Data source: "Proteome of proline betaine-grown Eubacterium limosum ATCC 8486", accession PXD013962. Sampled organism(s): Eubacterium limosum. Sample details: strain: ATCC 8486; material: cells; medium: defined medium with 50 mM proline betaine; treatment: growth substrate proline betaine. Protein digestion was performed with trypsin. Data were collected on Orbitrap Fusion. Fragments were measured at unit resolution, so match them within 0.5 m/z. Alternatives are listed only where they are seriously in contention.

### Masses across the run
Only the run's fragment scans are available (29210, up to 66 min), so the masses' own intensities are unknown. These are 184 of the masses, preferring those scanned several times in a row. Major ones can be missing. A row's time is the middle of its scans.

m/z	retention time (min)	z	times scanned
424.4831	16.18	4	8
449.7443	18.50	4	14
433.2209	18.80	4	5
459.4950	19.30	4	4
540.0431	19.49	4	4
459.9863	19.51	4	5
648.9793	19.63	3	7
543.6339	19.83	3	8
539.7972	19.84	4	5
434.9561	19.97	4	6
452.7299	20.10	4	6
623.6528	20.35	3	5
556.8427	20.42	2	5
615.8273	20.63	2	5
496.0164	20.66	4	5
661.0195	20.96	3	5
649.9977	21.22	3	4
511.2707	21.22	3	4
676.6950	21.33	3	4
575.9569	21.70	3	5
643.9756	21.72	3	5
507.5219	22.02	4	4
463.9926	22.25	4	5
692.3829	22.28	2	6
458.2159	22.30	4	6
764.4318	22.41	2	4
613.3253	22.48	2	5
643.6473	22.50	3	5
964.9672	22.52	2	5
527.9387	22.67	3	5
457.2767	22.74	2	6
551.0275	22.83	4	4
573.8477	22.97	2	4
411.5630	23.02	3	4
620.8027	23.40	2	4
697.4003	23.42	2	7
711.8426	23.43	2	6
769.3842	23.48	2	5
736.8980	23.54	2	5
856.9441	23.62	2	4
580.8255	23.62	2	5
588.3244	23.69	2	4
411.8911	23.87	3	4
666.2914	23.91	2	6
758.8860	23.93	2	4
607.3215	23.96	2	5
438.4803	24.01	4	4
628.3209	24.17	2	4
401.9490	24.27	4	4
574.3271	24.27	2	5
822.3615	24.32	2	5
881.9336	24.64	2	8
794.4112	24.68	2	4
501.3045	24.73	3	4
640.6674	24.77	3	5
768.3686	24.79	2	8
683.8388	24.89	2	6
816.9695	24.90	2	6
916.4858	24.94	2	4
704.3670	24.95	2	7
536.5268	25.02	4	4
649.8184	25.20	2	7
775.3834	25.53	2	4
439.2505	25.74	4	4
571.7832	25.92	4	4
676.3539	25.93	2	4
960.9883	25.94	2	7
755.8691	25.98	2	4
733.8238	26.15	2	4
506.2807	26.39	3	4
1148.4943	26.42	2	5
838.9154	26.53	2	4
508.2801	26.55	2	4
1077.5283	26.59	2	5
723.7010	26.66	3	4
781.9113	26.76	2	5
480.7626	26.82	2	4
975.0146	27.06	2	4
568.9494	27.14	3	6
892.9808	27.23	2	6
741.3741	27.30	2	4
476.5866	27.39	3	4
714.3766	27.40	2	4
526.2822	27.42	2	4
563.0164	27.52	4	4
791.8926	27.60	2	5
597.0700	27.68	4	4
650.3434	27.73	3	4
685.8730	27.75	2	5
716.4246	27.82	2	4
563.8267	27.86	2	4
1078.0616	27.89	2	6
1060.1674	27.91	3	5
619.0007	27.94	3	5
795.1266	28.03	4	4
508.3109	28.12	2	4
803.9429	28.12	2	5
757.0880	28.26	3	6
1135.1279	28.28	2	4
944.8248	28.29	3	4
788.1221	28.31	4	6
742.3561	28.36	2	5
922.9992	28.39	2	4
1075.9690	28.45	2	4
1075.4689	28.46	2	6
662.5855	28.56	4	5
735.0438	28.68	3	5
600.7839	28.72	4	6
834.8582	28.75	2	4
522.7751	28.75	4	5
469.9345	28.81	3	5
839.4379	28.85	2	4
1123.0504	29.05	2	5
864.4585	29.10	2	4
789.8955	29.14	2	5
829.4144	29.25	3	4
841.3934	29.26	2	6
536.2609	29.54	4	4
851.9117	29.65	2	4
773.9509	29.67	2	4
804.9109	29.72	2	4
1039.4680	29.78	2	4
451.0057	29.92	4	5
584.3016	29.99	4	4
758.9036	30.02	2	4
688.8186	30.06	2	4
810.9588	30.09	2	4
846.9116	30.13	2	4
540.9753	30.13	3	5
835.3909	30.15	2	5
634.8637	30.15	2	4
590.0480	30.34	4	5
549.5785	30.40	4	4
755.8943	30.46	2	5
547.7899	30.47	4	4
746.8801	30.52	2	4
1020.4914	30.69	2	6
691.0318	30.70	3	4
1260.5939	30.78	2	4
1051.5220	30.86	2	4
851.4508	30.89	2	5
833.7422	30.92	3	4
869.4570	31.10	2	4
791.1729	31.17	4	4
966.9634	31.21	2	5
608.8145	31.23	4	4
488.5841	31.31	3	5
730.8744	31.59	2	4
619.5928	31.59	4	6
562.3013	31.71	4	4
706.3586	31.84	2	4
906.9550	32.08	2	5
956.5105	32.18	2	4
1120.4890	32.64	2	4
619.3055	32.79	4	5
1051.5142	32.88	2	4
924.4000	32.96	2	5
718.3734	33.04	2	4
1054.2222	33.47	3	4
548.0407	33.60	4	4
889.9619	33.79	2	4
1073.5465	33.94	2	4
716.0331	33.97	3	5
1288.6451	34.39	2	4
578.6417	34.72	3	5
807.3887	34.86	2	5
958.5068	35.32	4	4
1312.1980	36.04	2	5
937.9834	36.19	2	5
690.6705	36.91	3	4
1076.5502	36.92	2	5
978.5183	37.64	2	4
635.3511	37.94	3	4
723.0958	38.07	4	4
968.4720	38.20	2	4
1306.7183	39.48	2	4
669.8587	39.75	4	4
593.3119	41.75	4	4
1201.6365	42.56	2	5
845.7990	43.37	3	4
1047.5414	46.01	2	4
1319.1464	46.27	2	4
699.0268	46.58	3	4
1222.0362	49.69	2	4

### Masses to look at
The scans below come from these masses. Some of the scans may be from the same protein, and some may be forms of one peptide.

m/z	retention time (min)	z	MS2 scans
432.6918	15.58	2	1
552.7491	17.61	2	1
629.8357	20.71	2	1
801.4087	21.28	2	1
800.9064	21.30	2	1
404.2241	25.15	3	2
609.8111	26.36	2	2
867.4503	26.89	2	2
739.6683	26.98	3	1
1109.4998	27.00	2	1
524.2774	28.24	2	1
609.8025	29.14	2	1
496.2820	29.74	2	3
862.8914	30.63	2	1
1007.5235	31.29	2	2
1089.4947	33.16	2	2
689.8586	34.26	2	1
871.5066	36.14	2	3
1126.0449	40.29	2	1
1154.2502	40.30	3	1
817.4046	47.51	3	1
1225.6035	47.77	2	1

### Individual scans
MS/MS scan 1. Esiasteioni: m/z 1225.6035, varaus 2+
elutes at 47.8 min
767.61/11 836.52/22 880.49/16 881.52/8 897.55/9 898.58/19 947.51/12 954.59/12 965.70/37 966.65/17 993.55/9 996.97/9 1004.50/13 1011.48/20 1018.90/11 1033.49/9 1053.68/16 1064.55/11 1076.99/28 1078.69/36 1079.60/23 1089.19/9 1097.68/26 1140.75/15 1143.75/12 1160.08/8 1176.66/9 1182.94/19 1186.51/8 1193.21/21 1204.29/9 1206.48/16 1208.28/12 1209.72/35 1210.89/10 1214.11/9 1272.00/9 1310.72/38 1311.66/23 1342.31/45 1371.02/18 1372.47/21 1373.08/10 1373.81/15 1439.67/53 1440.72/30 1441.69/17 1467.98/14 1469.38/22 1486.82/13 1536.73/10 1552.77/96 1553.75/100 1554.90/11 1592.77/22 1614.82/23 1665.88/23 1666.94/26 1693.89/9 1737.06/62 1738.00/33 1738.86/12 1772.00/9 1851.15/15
Ion assignments: y7 (836.52) | y8 +E (965.70) | y9 +I (1078.69) | y10 +M (1209.72) | y11 +T (1310.72) | y12 +E (1439.67) | y13 +L (1552.77) | y14 +I (1665.88) | y15 +A (1737.06) | b9 (898.58) | b10 +L (1011.48) | b11 +E (1140.75) | b15 (1614.82) | y8-H2O (947.51) | b9-H2O (880.49) | b10-H2O (993.55) | b9-H2O isotope (881.52) | y8 isotope (966.65) | y9 isotope (1079.60) | y10 isotope (1210.89) | y11 isotope (1311.66) | y12 isotope (1440.72) | y13 isotope (1553.75) | y14 isotope (1666.94) | y15 isotope (1738.00)
Best hit: EESPSAIAILETMIENFEVAEK (0.90)
Source protein: Fumarate hydratase (PTZ04_02100, A0ABT5UM97)

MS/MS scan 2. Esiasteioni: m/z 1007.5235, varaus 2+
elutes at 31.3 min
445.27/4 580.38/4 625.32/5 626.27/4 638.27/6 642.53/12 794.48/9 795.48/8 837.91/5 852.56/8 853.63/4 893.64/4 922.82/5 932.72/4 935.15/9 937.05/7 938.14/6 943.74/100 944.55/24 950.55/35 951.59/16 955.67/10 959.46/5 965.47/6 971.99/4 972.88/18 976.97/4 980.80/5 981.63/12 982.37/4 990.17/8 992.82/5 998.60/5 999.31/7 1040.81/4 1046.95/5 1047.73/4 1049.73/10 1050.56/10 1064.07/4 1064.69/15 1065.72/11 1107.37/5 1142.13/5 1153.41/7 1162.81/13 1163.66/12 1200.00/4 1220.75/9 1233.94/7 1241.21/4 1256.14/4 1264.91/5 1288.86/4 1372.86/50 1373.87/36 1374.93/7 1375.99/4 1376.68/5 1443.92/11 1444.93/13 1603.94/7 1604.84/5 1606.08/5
Ion assignments: y8 (794.48) | y9 +V (893.64) | y10 +G (950.55) | y11 +V (1049.73) | y12 +I (1162.81) | y14 +PI (1372.86) | y15 +A (1443.92) | y16 +C[+57.0215] (1603.94) | y19++ +PNA (943.74) | b7 (642.53) | b9 +PI (852.56) | b10 +I (965.47) | b11 +V (1064.69) | b13 +GV (1220.75) | y10-H2O (932.72) | b7-NH3 (625.32) | precursor-H2O++ (998.60) | b9 isotope (853.63) | y10 isotope (951.59) | b11 isotope (1065.72) | y12 isotope (1163.66) | y14 isotope (1373.87) | y16 isotope (1604.84)
Best hit: GAPNAC[+57.0215]APIIVGVGVGGTFEK (0.99)
Source protein: Fumarate hydratase (PTZ04_02100, A0ABT5UM97)

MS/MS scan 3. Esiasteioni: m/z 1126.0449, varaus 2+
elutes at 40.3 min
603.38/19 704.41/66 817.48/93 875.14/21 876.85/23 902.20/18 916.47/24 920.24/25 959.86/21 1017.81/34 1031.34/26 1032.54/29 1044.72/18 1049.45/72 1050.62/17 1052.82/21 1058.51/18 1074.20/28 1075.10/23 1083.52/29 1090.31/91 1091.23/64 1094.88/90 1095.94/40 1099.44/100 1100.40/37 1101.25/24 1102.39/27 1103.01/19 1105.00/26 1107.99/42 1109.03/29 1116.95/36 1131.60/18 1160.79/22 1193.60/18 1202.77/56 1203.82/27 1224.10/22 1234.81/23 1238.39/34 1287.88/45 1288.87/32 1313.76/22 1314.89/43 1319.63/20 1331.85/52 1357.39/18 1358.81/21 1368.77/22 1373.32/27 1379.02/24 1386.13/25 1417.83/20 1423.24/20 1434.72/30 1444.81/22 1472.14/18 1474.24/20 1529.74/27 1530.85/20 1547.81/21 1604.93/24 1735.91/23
Ion assignments: y5 (603.38) | y6 +T (704.41) | y7 +L (817.48) | y8 +V (916.47) | y9 +T (1017.81) | y10 +N (1131.60) | y11 +A (1202.77) | y12 +E (1331.85) | y13 +I (1444.81) | y14 +C[+57.0215] (1604.93) | y15 +M (1735.91) | b8 (920.24) | b9 +E (1049.45) | b13 (1434.72) | b14 +L (1547.81) | y12-H2O (1313.76) | b9-H2O (1031.34) | b14-H2O (1529.74) | precursor-H2O++ (1116.95) | b9 isotope (1050.62) | y11 isotope (1203.82) | b14-H2O isotope (1530.85)
Best hit: DTVAEMC[+57.0215]IEANTVLTDDILK (0.99)
Source protein: Fumarate hydratase (PTZ04_02100, A0ABT5UM97)

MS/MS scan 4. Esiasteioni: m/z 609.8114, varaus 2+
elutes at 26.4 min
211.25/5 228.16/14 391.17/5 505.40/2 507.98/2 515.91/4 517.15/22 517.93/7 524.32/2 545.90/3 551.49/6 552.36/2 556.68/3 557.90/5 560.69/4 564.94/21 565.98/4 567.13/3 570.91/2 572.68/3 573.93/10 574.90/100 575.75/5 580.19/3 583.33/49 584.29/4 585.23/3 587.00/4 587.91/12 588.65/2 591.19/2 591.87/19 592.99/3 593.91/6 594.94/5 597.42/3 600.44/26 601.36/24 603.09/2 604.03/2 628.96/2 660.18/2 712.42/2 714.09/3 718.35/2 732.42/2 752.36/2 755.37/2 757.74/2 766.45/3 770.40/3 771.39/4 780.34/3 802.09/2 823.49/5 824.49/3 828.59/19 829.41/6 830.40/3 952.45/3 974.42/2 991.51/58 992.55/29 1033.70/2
Ion assignments: y7 (771.39) | y8 +G (828.59) | y9 +Y (991.51) | b2 +VQ (228.16) | b3 +Y (391.17) | b5 +GG (505.40) | b7 +YS (755.37) | b2-NH3 (211.25) | y8 isotope (829.41) | y9 isotope (992.55)
Best hit: VQYGGYSAFVK (0.99)
Source protein: Flavodoxin family protein (PTZ04_07980, A0ABT5UMN2)

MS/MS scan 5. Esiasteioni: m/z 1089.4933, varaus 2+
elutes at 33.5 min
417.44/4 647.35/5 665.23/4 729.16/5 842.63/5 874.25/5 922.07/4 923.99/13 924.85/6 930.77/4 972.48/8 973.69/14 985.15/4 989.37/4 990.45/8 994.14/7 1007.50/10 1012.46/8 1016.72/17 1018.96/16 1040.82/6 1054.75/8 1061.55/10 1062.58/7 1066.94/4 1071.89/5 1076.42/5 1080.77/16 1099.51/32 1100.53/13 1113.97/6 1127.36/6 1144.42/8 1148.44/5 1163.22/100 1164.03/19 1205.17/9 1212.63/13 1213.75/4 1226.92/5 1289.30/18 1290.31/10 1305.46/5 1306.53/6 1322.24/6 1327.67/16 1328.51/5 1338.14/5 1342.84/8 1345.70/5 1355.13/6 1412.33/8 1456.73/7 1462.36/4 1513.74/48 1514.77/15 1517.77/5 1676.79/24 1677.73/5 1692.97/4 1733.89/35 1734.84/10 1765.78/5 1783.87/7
Ion assignments: y8 (1012.46) | y9 +S (1099.51) | y10 +I (1212.63) | y11 +D (1327.67) | y12 +E (1456.73) | y13 +G (1513.74) | y14 +Y (1676.79) | y15 +G (1733.89) | y16++ +I (923.99) | y17++ +V (973.69) | b16 (1783.87) | b6-H2O (647.35) | b10-H2O (1061.55) | b16-H2O (1765.78) | a4 (417.44) | precursor-H2O++ (1080.77) | y9 isotope (1100.53) | y10 isotope (1213.75) | y11 isotope (1328.51) | y13 isotope (1514.77) | y14 isotope (1677.73) | y15 isotope (1734.84)
Best hit: MTVIGYGEDISEEETETFK (0.99)
Source protein: Flavodoxin family protein (PTZ04_07980, A0ABT5UMN2)

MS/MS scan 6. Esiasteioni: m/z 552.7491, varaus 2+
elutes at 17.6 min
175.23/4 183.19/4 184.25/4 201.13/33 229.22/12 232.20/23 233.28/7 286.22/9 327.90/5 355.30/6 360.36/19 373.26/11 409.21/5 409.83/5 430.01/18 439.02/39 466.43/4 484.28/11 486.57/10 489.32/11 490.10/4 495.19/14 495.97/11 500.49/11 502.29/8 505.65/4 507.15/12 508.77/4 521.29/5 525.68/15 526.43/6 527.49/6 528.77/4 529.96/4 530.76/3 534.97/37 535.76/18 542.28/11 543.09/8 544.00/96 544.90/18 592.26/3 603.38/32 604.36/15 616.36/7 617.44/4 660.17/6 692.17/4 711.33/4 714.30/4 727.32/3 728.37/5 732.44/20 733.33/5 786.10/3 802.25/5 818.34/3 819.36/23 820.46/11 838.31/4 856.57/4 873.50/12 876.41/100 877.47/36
Ion assignments: y1 +R (175.23) | y2 +G (232.20) | y3 +Q (360.36) | y4 +E (489.32) | y5 +N (603.38) | y6 +E (732.44) | y7 +S (819.36) | y8 +G (876.41) | y8++ (439.02) | b2 +N[+0.9840]L (229.22) | b3 +G (286.22) | b4 +S (373.26) | b5 +E (502.29) | b6 +N (616.36) | b8 +EQ (873.50) | b4-H2O (355.30) | b5-H2O (484.28) | b7-H2O (727.32) | b7-NH3 (728.37) | a2 (201.13) | precursor-H2O++ (544.00) | y5 isotope (604.36) | y6 isotope (733.33) | y7 isotope (820.46) | y8 isotope (877.47)
Best hit: N[+0.9840]LGSENEQGR (0.99)
Source protein: MFS transporter (B2M23_03740, A0AAC9W258)

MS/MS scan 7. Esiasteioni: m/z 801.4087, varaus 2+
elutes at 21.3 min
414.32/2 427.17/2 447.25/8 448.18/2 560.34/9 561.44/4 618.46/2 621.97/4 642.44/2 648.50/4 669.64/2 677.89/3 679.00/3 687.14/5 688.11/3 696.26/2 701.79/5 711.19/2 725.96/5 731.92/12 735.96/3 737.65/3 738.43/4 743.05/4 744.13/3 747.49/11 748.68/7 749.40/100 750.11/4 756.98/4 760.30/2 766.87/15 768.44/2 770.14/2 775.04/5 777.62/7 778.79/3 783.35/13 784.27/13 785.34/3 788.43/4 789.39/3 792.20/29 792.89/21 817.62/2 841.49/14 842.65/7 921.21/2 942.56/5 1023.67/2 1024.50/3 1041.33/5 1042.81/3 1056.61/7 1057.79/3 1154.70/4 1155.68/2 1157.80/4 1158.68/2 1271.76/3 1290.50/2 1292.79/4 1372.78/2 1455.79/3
Ion assignments: y3 +HYK (447.25) | y4 +I (560.34) | y7 +PAI (841.49) | y8 +T (942.56) | y9 +N (1056.61) | y11 +NT (1271.76) | y12 +T (1372.78) | b7 (760.30) | b11 (1154.70) | b4-NH3 (427.17) | b10-NH3 (1024.50) | precursor-H2O++ (792.20) | precursor-NH3++ (792.89) | y3 isotope (448.18) | y4 isotope (561.44) | y7 isotope (842.65) | y9 isotope (1057.79) | b11 isotope (1155.68)
Best hit: NNTNTNTPAIIHYK isolated at M+1 (0.99)
Source protein: Fumarate hydratase (PTZ04_02100, A0ABT5UM97)

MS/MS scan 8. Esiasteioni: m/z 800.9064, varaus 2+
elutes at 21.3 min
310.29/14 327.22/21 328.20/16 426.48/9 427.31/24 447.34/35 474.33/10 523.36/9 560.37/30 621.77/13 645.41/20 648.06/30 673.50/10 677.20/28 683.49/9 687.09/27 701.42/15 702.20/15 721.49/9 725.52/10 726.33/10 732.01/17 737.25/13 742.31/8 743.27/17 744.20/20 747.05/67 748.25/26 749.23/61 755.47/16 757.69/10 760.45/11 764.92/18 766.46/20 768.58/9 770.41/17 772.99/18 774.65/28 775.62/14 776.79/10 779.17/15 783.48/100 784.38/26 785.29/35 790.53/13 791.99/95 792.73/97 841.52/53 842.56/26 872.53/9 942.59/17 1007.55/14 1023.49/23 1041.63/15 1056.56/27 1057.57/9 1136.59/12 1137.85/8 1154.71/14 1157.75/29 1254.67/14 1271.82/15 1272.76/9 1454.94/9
Ion assignments: y2 +YK (310.29) | y3 +H (447.34) | y4 +I (560.37) | y5 +I (673.50) | y7 +PA (841.52) | y8 +T (942.59) | y9 +N (1056.56) | y10 +T (1157.75) | y11 +N (1271.82) | y12++ +T (687.09) | b7 (760.45) | b10 +PAI (1041.63) | b11 +I (1154.71) | y11-NH3 (1254.67) | b4-NH3 (427.31) | b7-H2O (742.31) | b7-NH3 (743.27) | b10-H2O (1023.49) | b11-H2O (1136.59) | y13++ or y6 (744.20) | precursor-H2O++ (791.99) | y7 isotope (842.56) | y9 isotope (1057.57) | y11 isotope (1272.76)
Best hit: NNTNTNTPAIIHYK (0.99)
Source protein: Fumarate hydratase (PTZ04_02100, A0ABT5UM97)

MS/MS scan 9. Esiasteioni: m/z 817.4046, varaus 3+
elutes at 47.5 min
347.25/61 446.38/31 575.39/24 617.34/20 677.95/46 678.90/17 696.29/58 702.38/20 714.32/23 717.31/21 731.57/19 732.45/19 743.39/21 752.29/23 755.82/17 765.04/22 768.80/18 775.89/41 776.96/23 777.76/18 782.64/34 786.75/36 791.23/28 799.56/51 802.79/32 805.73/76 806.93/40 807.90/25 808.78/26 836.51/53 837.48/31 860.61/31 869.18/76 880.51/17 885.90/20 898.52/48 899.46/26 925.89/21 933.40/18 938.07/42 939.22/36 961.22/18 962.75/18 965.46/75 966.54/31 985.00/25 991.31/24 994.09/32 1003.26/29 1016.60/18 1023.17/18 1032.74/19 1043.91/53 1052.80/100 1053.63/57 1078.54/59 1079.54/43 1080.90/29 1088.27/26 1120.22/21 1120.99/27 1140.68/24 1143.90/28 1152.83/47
The same neutral mass as scan 1, at another charge and at about the same time. Shared peaks include that scan's b9, b11, y7, y8 and y9.
Ion assignments: y3 +AEK (347.25) | y4 +V (446.38) | y5 +E (575.39) | y7 +NF (836.51) | y8 +E (965.46) | y9 +I (1078.54) | y15++ (869.18) | y17++ +AI (961.22) | b7 (714.32) | b9 +AI (898.52) | b11 +LE (1140.68) | b14++ +TMI (743.39) | b18++ (1003.26) | b19++ +V (1052.80) | b20++ +A (1088.27) | b21++ +E (1152.83) | b9-H2O (880.51) | b13-H2O++ (677.95) | b18-H2O++ (994.09) | y7 isotope (837.48) | b9 isotope (899.46) | y8 isotope (966.54) | y9 isotope (1079.54)
Best hit: EESPSAIAILETMIENFEVAEK (0.99)
Source protein: Fumarate hydratase (PTZ04_02100, A0ABT5UM97)

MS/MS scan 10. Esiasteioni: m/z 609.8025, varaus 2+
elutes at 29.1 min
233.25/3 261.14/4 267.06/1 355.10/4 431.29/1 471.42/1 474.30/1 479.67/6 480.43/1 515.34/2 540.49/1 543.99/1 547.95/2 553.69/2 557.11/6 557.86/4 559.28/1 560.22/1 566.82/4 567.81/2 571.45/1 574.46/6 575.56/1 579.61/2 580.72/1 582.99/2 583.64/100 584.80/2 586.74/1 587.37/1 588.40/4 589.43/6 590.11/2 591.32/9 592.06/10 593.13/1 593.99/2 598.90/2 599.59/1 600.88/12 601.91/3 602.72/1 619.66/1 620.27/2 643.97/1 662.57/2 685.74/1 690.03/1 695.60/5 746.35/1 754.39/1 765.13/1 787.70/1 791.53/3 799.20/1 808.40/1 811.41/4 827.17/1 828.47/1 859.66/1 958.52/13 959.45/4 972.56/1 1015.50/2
Ion assignments: y6 (591.32) | y8 +GY (811.41) | y9 +F (958.52) | y9++ (479.67) | b2 +IF (261.14) | a2 (233.25) | precursor-H2O++ (600.88) | y9 isotope (959.45)
Best hit: IFFGYC[+57.0215]AGVGK (0.99)
Source protein: histidine kinase (PTZ04_01490, A0ABT5UJ32)

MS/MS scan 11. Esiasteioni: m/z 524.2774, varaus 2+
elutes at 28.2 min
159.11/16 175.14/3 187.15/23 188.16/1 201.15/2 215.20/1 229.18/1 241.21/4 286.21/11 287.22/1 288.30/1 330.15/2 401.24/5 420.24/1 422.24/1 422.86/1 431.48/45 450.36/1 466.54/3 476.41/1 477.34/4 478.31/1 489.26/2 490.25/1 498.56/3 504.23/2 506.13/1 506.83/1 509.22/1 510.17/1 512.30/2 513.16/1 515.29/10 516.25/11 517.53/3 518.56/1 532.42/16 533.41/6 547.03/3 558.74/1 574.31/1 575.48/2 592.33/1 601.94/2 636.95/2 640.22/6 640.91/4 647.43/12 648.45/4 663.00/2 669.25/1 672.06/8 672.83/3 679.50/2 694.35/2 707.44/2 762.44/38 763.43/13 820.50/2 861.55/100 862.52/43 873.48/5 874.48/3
Ion assignments: y1 +R (175.14) | y4 +PFI (532.42) | y5 +D (647.43) | y6 +D (762.44) | y7 +V (861.55) | y7++ (431.48) | b2 +SV (187.15) | b3 +V (286.21) | b4 +D (401.24) | b5 +D (516.25) | b8 +PFI (873.48) | a2 (159.11) | y4 isotope (533.41) | y5 isotope (648.45) | y6 isotope (763.43) | y7 isotope (862.52) | b8 isotope (874.48)
Best hit: SVVDDPFIR (0.99)
Source protein: Fumarate hydratase (PTZ04_02100, A0ABT5UM97)

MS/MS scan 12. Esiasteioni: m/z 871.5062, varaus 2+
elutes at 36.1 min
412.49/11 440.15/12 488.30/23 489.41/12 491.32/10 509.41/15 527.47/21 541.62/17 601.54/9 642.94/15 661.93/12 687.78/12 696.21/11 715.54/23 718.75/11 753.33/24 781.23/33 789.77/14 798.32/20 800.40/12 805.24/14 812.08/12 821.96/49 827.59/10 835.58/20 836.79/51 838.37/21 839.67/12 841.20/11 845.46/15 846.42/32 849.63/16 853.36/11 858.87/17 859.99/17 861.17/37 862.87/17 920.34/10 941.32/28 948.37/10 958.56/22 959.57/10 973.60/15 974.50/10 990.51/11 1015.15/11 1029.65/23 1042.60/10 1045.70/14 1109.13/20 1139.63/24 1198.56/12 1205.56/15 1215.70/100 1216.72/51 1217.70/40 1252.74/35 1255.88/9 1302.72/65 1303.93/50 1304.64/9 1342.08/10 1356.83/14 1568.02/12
Ion assignments: y4 (488.30) | y5 +L (601.54) | y11 (1215.70) | y12 +S (1302.72) | y15++ +LNI (821.96) | b4 (440.15) | b7 +SPE (753.33) | b15 (1568.02) | y11 isotope (1216.72)
Best hit: VLNISPELSSTLSIIR (0.99)
Source protein: MFS transporter (B2M23_03740, A0AAC9W258)

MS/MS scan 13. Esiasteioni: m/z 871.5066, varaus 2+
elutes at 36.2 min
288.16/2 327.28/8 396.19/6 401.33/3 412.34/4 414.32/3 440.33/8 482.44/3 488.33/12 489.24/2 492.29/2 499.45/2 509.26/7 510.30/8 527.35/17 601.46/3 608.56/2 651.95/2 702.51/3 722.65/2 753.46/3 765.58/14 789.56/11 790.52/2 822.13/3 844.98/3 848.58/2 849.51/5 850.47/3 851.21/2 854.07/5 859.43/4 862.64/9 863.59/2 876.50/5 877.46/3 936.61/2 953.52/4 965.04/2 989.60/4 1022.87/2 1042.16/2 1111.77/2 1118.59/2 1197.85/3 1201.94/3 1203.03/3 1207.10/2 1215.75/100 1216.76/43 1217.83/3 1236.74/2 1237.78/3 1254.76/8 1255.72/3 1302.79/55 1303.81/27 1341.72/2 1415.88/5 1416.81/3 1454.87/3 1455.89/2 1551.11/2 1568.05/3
The same precursor as scan 12 and at about the same time. The peaks in common include that scan's b4, b7, b15, y4, y5, y11, y12 and y15++.
Ion assignments: y2 +IR (288.16) | y3 +I (401.33) | y4 +S (488.33) | y5 +L (601.46) | y6 +T (702.51) | y7 +S (789.56) | y8 +S (876.50) | y9 +L (989.60) | y10 +E (1118.59) | y11 +P (1215.75) | y11++ (608.56) | y12 +S (1302.79) | y12++ (651.95) | y13 +I (1415.88) | y14++ +N (765.58) | y15++ +L (822.13) | b3 +VLN (327.28) | b4 +I (440.33) | b5 +S (527.35) | b7 +PE (753.46) | b9 +LS (953.52) | b12 +STL (1254.76) | b13 +S (1341.72) | b14 +I (1454.87) | b15 +I (1568.05) | y11-H2O (1197.85) | b5-H2O (509.26) | b5-NH3 (510.30) | b8-H2O (848.58) | b8-NH3 (849.51) | b9-NH3 (936.61) | b12-H2O (1236.74) | b12-NH3 (1237.78) | a4 (412.34) | a5 (499.45) | precursor-H2O++ (862.64) | y4 isotope (489.24) | y7 isotope (790.52) | b8-NH3 isotope (850.47) | y8 isotope (877.46) | y11 isotope (1216.76) | b12 isotope (1255.72) | y12 isotope (1303.81) | y13 isotope (1416.81) | b14 isotope (1455.89)
Best hit: VLNISPELSSTLSIIR (0.99)
Source protein: MFS transporter (B2M23_03740, A0AAC9W258)

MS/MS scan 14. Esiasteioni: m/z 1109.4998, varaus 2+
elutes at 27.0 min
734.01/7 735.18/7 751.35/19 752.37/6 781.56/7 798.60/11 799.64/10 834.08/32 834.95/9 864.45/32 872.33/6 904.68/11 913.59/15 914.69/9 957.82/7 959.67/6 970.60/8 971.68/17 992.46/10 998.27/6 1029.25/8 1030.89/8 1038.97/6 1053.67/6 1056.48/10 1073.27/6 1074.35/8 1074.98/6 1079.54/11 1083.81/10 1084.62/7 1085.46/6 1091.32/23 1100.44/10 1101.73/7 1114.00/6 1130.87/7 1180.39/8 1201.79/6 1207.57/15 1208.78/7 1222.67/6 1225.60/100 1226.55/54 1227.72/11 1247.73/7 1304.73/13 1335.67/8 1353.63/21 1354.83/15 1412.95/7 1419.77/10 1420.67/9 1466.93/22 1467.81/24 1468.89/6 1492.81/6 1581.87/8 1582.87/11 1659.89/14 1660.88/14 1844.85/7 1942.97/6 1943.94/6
Ion assignments: y6 (798.60) | y7 +D (913.59) | y8 +G (970.60) | y11 +PGT (1225.60) | y12 +K (1353.63) | y13 +I (1466.93) | y13++ (734.01) | y14 +D (1581.87) | b6 (751.35) | b7 +I (864.45) | b8 +K (992.46) | b11 +PGT (1247.73) | b12 +G (1304.73) | b13 +D (1419.77) | b14 +Y (1582.87) | y6-NH3 (781.56) | y9-H2O (1053.67) | y11-H2O (1207.57) | y12-H2O (1335.67) | y16-H2O++ (904.68) | precursor-H2O++ (1100.44) | b6 isotope (752.37) | y7 isotope (914.69) | y11 isotope (1226.55) | b13 isotope (1420.67) | y13 isotope (1467.81)
Best hit: YLDEDDIKPGTGDYEMVEK isolated at M+1 (0.99)
Source protein: Uncharacterized protein (B2M23_19710, A0AAC9QXN9)

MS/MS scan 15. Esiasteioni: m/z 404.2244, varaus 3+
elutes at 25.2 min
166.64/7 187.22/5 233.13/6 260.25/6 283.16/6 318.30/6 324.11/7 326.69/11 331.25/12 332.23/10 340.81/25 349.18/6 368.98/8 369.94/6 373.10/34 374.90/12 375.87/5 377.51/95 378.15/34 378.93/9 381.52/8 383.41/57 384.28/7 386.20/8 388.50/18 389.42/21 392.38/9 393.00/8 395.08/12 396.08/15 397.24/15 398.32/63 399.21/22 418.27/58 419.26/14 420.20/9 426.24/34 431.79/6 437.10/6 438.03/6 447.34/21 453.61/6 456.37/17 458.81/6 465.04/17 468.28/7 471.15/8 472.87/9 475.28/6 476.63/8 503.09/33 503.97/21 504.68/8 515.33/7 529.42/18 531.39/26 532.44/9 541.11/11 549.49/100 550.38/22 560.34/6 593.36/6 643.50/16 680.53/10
Ion assignments: y2 +LK (260.25) | y3 +A (331.25) | y4 +S (418.27) | y5 +L (531.39) | y8++ +HNE (456.37) | y9++ +W (549.49) | b3 +LWH (437.10) | b5++ +NE (340.81) | precursor-H2O+++ (398.32) | y5 isotope (532.44)
Best hit: LWHNELSALK (0.99)
Source protein: Transcriptional regulator (B2M23_05115, A0AAC9QSL1)

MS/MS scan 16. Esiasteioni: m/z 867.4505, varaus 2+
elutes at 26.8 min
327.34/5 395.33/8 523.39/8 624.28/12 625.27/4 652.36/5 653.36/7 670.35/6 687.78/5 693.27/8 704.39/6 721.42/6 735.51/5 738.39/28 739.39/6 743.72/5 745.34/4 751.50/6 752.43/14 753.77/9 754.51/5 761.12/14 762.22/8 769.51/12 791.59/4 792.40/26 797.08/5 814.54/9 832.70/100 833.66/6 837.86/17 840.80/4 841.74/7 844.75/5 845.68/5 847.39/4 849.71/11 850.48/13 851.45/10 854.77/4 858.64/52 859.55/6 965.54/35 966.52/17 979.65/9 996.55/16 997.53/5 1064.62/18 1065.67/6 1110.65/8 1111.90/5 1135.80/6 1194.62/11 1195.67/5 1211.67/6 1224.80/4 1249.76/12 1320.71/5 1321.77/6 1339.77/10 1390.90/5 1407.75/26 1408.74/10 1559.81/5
Ion assignments: y3 +GYR (395.33) | y4 +Q (523.39) | y5 +T (624.28) | y6 +N (738.39) | y7 +L (851.45) | y8 +N (965.54) | y9 +V (1064.62) | y11 +NA (1249.76) | y12 +A (1320.71) | y13 +S (1407.75) | y13++ (704.39) | b3 +NLV (327.34) | b7 (670.35) | b8 +V (769.51) | b10 +NL (996.55) | b11 +N (1110.65) | b12 +T (1211.67) | b13 +Q (1339.77) | b15 +GY (1559.81) | y6-NH3 (721.42) | b7-H2O (652.36) | b7-NH3 (653.36) | b8-H2O (751.50) | b8-NH3 (752.43) | b10-NH3 (979.65) | b12-NH3 (1194.62) | b13-H2O (1321.77) | precursor-H2O++ (858.64) | y5 isotope (625.27) | y6 isotope (739.39) | y8 isotope (966.52) | b10 isotope (997.53) | y9 isotope (1065.67) | b12-NH3 isotope (1195.67) | y13 isotope (1408.74)
Best hit: NLVSANAVNLNTQGYR (0.99)
Source protein: Flavodoxin family protein (PTZ04_07980, A0ABT5UMN2)

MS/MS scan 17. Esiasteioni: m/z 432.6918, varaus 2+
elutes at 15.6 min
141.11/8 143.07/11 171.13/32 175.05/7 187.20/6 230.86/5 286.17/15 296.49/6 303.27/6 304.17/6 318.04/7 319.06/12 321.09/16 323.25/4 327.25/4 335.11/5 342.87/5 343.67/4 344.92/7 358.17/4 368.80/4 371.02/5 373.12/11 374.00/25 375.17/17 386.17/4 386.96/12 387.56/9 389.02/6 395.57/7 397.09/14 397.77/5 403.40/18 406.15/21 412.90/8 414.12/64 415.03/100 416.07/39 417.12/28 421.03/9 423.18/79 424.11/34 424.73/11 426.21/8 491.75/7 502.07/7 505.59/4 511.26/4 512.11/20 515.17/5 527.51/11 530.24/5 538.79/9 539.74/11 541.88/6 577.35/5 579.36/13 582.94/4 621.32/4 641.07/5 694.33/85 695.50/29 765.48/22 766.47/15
Ion assignments: y3 +MGK (335.11) | y5 +ED (579.36) | y6 +D (694.33) | y7 +A (765.48) | b2 +VA (171.13) | b3 +D (286.17) | b5 +ED (530.24) | y2-NH3 (187.20) | a2 (143.07) | y6 isotope (695.50)
Best hit: VADEDMGK (0.99)
Source protein: RNA-binding protein KhpA (khpA, A0AAC9QW20)

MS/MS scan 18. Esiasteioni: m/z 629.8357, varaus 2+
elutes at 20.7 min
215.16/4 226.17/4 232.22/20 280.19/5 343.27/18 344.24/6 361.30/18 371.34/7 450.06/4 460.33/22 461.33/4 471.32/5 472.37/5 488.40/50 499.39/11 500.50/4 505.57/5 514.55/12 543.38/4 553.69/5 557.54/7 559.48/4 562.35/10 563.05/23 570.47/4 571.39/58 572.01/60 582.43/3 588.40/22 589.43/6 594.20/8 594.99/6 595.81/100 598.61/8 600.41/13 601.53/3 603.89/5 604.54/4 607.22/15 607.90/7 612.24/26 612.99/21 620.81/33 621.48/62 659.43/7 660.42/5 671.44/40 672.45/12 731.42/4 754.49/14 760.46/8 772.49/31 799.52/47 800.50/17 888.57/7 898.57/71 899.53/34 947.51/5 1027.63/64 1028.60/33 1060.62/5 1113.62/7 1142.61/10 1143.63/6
Ion assignments: y2 +NV (232.22) | y3 +E (361.30) | y4 +V (460.33) | y5 +Q (588.40) | y6 +A (659.43) | y7 +T (760.46) | y8 +Q (888.57) | b3 +KLE (371.34) | b4 +Q (499.39) | b5 +T (600.41) | b6 +A (671.44) | b7 +Q (799.52) | b8 +V (898.57) | b9 +E (1027.63) | b9++ (514.55) | y2-NH3 (215.16) | y5-H2O (570.47) | b5-H2O (582.43) | a4 (471.32) | a3 or y3-H2O (343.27) | b10++ or y5-NH3 (571.39) | precursor-H2O++ (620.81) | y4 isotope (461.33) | b4 isotope (500.50) | y5 isotope (589.43) | b5 isotope (601.53) | b6 isotope (672.45) | b7 isotope (800.50) | b8 isotope (899.53) | b9 isotope (1028.60)
Best hit: KLEQTAQVENV (0.99)
Source protein: MFS transporter (B2M23_03740, A0AAC9W258)

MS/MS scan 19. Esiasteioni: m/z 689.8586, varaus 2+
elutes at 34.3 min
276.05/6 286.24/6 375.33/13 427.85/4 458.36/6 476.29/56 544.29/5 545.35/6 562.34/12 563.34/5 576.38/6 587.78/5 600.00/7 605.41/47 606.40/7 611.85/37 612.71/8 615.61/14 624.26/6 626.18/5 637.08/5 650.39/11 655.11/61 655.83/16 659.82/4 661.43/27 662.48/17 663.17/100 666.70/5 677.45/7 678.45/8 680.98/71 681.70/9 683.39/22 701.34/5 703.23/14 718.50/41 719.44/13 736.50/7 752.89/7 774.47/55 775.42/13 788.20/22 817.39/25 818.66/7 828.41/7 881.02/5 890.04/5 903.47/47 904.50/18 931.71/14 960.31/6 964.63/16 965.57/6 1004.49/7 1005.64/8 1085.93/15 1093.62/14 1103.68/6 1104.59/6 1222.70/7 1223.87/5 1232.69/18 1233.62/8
Ion assignments: y3 +VEK (375.33) | y4 +T (476.29) | y5 +E (605.41) | y6 +L (718.50) | y7 +V (817.39) | y8 +F (964.63) | y9 +E (1093.62) | y10 +E (1222.70) | y10++ (611.85) | b3 +GVE (286.24) | b5 +EF (562.34) | b6 +V (661.43) | b7 +L (774.47) | b8 +E (903.47) | b9 +T (1004.49) | b10 +V (1103.68) | b11 +E (1232.69) | y4-H2O (458.36) | b5-H2O (544.29) | precursor-H2O++ (680.98) | precursor-NH3++ (681.70) | b5 isotope (563.34) | y5 isotope (606.40) | y6 isotope (719.44) | b7 isotope (775.42) | b8 isotope (904.50) | y8 isotope (965.57) | b10 isotope (1104.59) | y10 isotope (1223.87) | b11 isotope (1233.62)
Best hit: GVEEFVLETVEK (0.99)
Source protein: Fumarate hydratase (PTZ04_02100, A0ABT5UM97)

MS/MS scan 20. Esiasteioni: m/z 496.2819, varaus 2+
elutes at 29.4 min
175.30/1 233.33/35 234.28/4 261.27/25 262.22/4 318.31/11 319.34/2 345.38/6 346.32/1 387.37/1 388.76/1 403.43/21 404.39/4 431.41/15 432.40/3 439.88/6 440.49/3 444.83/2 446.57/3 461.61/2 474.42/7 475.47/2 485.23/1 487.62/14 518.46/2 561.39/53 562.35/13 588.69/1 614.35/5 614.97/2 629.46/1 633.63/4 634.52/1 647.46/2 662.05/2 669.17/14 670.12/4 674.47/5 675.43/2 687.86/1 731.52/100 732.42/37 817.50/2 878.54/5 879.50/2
Ion assignments: y3 +GLR (345.38) | y4 +E (474.42) | y5 +S (561.39) | y6 +I (674.47) | y7 +G (731.52) | y8 +F (878.54) | y8++ (439.88) | b2 +LF (261.27) | b3 +G (318.31) | b4 +I (431.41) | b5 +S (518.46) | b6 +E (647.46) | b8 +GL (817.50) | b6-H2O (629.46) | a2 (233.33) | a4 (403.43) | precursor-H2O++ (487.62) | b4 isotope (432.40) | y4 isotope (475.47) | y5 isotope (562.35) | y6 isotope (675.43) | y7 isotope (732.42) | y8 isotope (879.50)
Best hit: LFGISEGLR (0.99)
Source protein: MFS transporter (B2M23_03740, A0AAC9W258)

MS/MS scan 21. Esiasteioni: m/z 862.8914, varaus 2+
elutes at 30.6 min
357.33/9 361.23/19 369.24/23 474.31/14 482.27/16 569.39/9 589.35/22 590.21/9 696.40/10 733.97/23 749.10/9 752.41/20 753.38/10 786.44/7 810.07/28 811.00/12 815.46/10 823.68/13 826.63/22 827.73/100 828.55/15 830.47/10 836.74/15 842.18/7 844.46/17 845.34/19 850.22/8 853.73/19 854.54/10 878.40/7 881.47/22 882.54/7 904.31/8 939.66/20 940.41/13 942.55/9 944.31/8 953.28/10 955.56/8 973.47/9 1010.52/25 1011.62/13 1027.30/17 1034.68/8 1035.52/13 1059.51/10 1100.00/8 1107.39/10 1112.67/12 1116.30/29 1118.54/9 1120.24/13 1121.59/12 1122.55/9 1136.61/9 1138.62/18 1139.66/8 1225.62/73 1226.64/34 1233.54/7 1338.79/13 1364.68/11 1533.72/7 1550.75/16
Ion assignments: y2 +WR (361.23) | y3 +L (474.31) | y4 +D (589.35) | y5 +Y (752.41) | y6 +E (881.47) | y7 +E (1010.52) | y8 +Q (1138.62) | y9 +S (1225.62) | y10 +I (1338.79) | y11++ +Q (733.97) | b7 (844.46) | b8 +E (973.47) | b9 +Y (1136.61) | b11 +DL (1364.68) | b12 +W (1550.75) | y8-NH3 (1121.59) | b3-H2O (369.24) | b4-H2O (482.27) | b5-H2O (569.39) | b8-H2O (955.56) | b9-H2O (1118.54) | b10-H2O (1233.54) | b12-NH3 (1533.72) | y4 isotope (590.21) | y5 isotope (753.38) | y6 isotope (882.54) | y7 isotope (1011.62) | y8-NH3 isotope (1122.55) | y8 isotope (1139.66) | y9 isotope (1226.64)
Best hit: EEQISQEEYDLWR (0.99)
Source protein: Transcriptional regulator (B2M23_05115, A0AAC9QSL1)

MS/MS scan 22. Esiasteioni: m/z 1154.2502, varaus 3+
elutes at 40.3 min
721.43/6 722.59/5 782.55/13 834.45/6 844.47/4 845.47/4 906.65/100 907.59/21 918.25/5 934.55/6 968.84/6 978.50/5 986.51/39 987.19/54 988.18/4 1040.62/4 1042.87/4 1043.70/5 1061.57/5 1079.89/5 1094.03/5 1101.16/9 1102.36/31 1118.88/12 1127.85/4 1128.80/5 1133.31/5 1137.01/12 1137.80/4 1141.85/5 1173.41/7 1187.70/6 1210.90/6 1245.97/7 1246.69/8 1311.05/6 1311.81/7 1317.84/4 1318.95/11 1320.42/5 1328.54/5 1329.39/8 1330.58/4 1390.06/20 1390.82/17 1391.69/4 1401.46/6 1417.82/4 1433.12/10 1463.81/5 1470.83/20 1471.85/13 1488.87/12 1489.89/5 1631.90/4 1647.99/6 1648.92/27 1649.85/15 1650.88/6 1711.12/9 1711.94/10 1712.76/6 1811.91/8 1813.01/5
Ion assignments: y6 (721.43) | y7 +I (834.45) | y9 +QV (1061.57) | y12 +ENI (1417.82) | y16 (1811.91) | y16++ (906.65) | y17++ +C[+57.0215] (986.51) | y20++ +STI (1137.01) | y21++ +F (1210.90) | y25++ (1390.06) | b10 (1040.62) | b11 +F (1187.70) | b14 +STI (1488.87) | b15 +C[+57.0215] (1648.92) | b14-H2O (1470.83) | b15-NH3 (1631.90) | b14 isotope (1489.89) | b15 isotope (1649.85) | y16 isotope (1813.01)
Best hit: VIIQDLSAEAFSTIC[+57.0215]PPSLENIQVITNESDR isolated at M+1 (0.90)
Source protein: Flavodoxin family protein (PTZ04_07980, A0ABT5UMN2)

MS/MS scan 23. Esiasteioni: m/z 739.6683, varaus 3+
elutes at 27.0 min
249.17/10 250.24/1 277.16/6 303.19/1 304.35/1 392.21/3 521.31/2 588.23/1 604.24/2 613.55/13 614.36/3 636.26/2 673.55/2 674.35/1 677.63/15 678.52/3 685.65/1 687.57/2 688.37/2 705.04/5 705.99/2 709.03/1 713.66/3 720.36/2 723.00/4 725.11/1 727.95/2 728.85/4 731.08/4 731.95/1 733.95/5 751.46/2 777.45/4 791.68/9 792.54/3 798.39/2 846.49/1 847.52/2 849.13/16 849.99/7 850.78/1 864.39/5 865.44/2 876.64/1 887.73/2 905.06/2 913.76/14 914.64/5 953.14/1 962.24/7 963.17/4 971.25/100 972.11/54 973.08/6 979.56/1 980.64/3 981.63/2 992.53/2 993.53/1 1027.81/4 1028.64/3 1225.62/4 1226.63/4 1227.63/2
Ion assignments: y11 (1225.62) | y11++ (613.55) | y12++ +K (677.63) | y14++ +DI (791.68) | y15++ +D (849.13) | y17++ +DE (971.25) | b2 +YL (277.16) | b3 +D (392.21) | b5 +ED (636.26) | b6 +D (751.46) | b7 +I (864.39) | b8 +K (992.53) | a2 (249.17) | b7 isotope (865.44) | b8 isotope (993.53) | y11 isotope (1226.63)
Best hit: YLDEDDIKPGTGDYEMVEK (0.99)
Source protein: Uncharacterized protein (B2M23_19710, A0AAC9QXN9)

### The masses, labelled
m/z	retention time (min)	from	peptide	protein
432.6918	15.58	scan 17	VADEDMGK	khpA
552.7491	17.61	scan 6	N[+0.9840]LGSENEQGR	MFS transporter (A0AAC9W258)
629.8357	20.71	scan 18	KLEQTAQVENV	MFS transporter (A0AAC9W258)
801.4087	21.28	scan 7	NNTNTNTPAIIHYK isolated at M+1	Fumarate hydratase (A0ABT5UM97)
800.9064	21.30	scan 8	NNTNTNTPAIIHYK	Fumarate hydratase (A0ABT5UM97)
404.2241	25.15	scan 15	LWHNELSALK	Transcriptional regulator (A0AAC9QSL1)
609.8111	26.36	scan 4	VQYGGYSAFVK	Flavodoxin family protein (A0ABT5UMN2)
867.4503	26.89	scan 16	NLVSANAVNLNTQGYR	Flavodoxin family protein (A0ABT5UMN2)
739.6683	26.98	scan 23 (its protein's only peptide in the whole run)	YLDEDDIKPGTGDYEMVEK	Uncharacterized protein (A0AAC9QXN9) (rests on one peptide)
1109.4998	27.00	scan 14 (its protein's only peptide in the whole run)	YLDEDDIKPGTGDYEMVEK isolated at M+1	Uncharacterized protein (A0AAC9QXN9) (rests on one peptide)
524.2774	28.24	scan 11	SVVDDPFIR	Fumarate hydratase (A0ABT5UM97)
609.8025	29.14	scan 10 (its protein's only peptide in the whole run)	IFFGYC[+57.0215]AGVGK	histidine kinase (A0ABT5UJ32) (rests on one peptide)
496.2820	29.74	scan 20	LFGISEGLR	MFS transporter (A0AAC9W258)
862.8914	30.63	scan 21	EEQISQEEYDLWR	Transcriptional regulator (A0AAC9QSL1)
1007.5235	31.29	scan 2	GAPNAC[+57.0215]APIIVGVGVGGTFEK	Fumarate hydratase (A0ABT5UM97)
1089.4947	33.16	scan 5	MTVIGYGEDISEEETETFK	Flavodoxin family protein (A0ABT5UMN2)
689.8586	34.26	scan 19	GVEEFVLETVEK	Fumarate hydratase (A0ABT5UM97)
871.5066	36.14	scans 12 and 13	VLNISPELSSTLSIIR	MFS transporter (A0AAC9W258)
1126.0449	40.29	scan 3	DTVAEMC[+57.0215]IEANTVLTDDILK	Fumarate hydratase (A0ABT5UM97)
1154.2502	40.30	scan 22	VIIQDLSAEAFSTIC[+57.0215]PPSLENIQVITNESDR isolated at M+1	Flavodoxin family protein (A0ABT5UMN2)
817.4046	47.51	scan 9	EESPSAIAILETMIENFEVAEK	Fumarate hydratase (A0ABT5UM97)
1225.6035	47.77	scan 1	EESPSAIAILETMIENFEVAEK	Fumarate hydratase (A0ABT5UM97)

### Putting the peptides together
- Scans 1, 2, 3, 7, 8, 9, 11 and 19: 6 peptides of Fumarate hydratase (PTZ04_02100, A0ABT5UM97). These scans cover residues 11-30, 39-60, 109-131 and 166-198 of its 280 residues.
- Scans 4, 5, 16 and 22: 4 peptides of Flavodoxin family protein (PTZ04_07980, A0ABT5UMN2). These scans cover residues 3-33, 76-86 and 119-153 of its 171 residues.
- Scans 6, 12, 13, 18 and 20: 4 peptides of MFS transporter (B2M23_03740, A0AAC9W258). These scans cover residues 126-144, 248-263 and 414-424 of its 424 residues.
- Scans 15 and 21: 2 peptides of Transcriptional regulator (B2M23_05115, A0AAC9QSL1). These scans cover residues 109-131 of its 157 residues.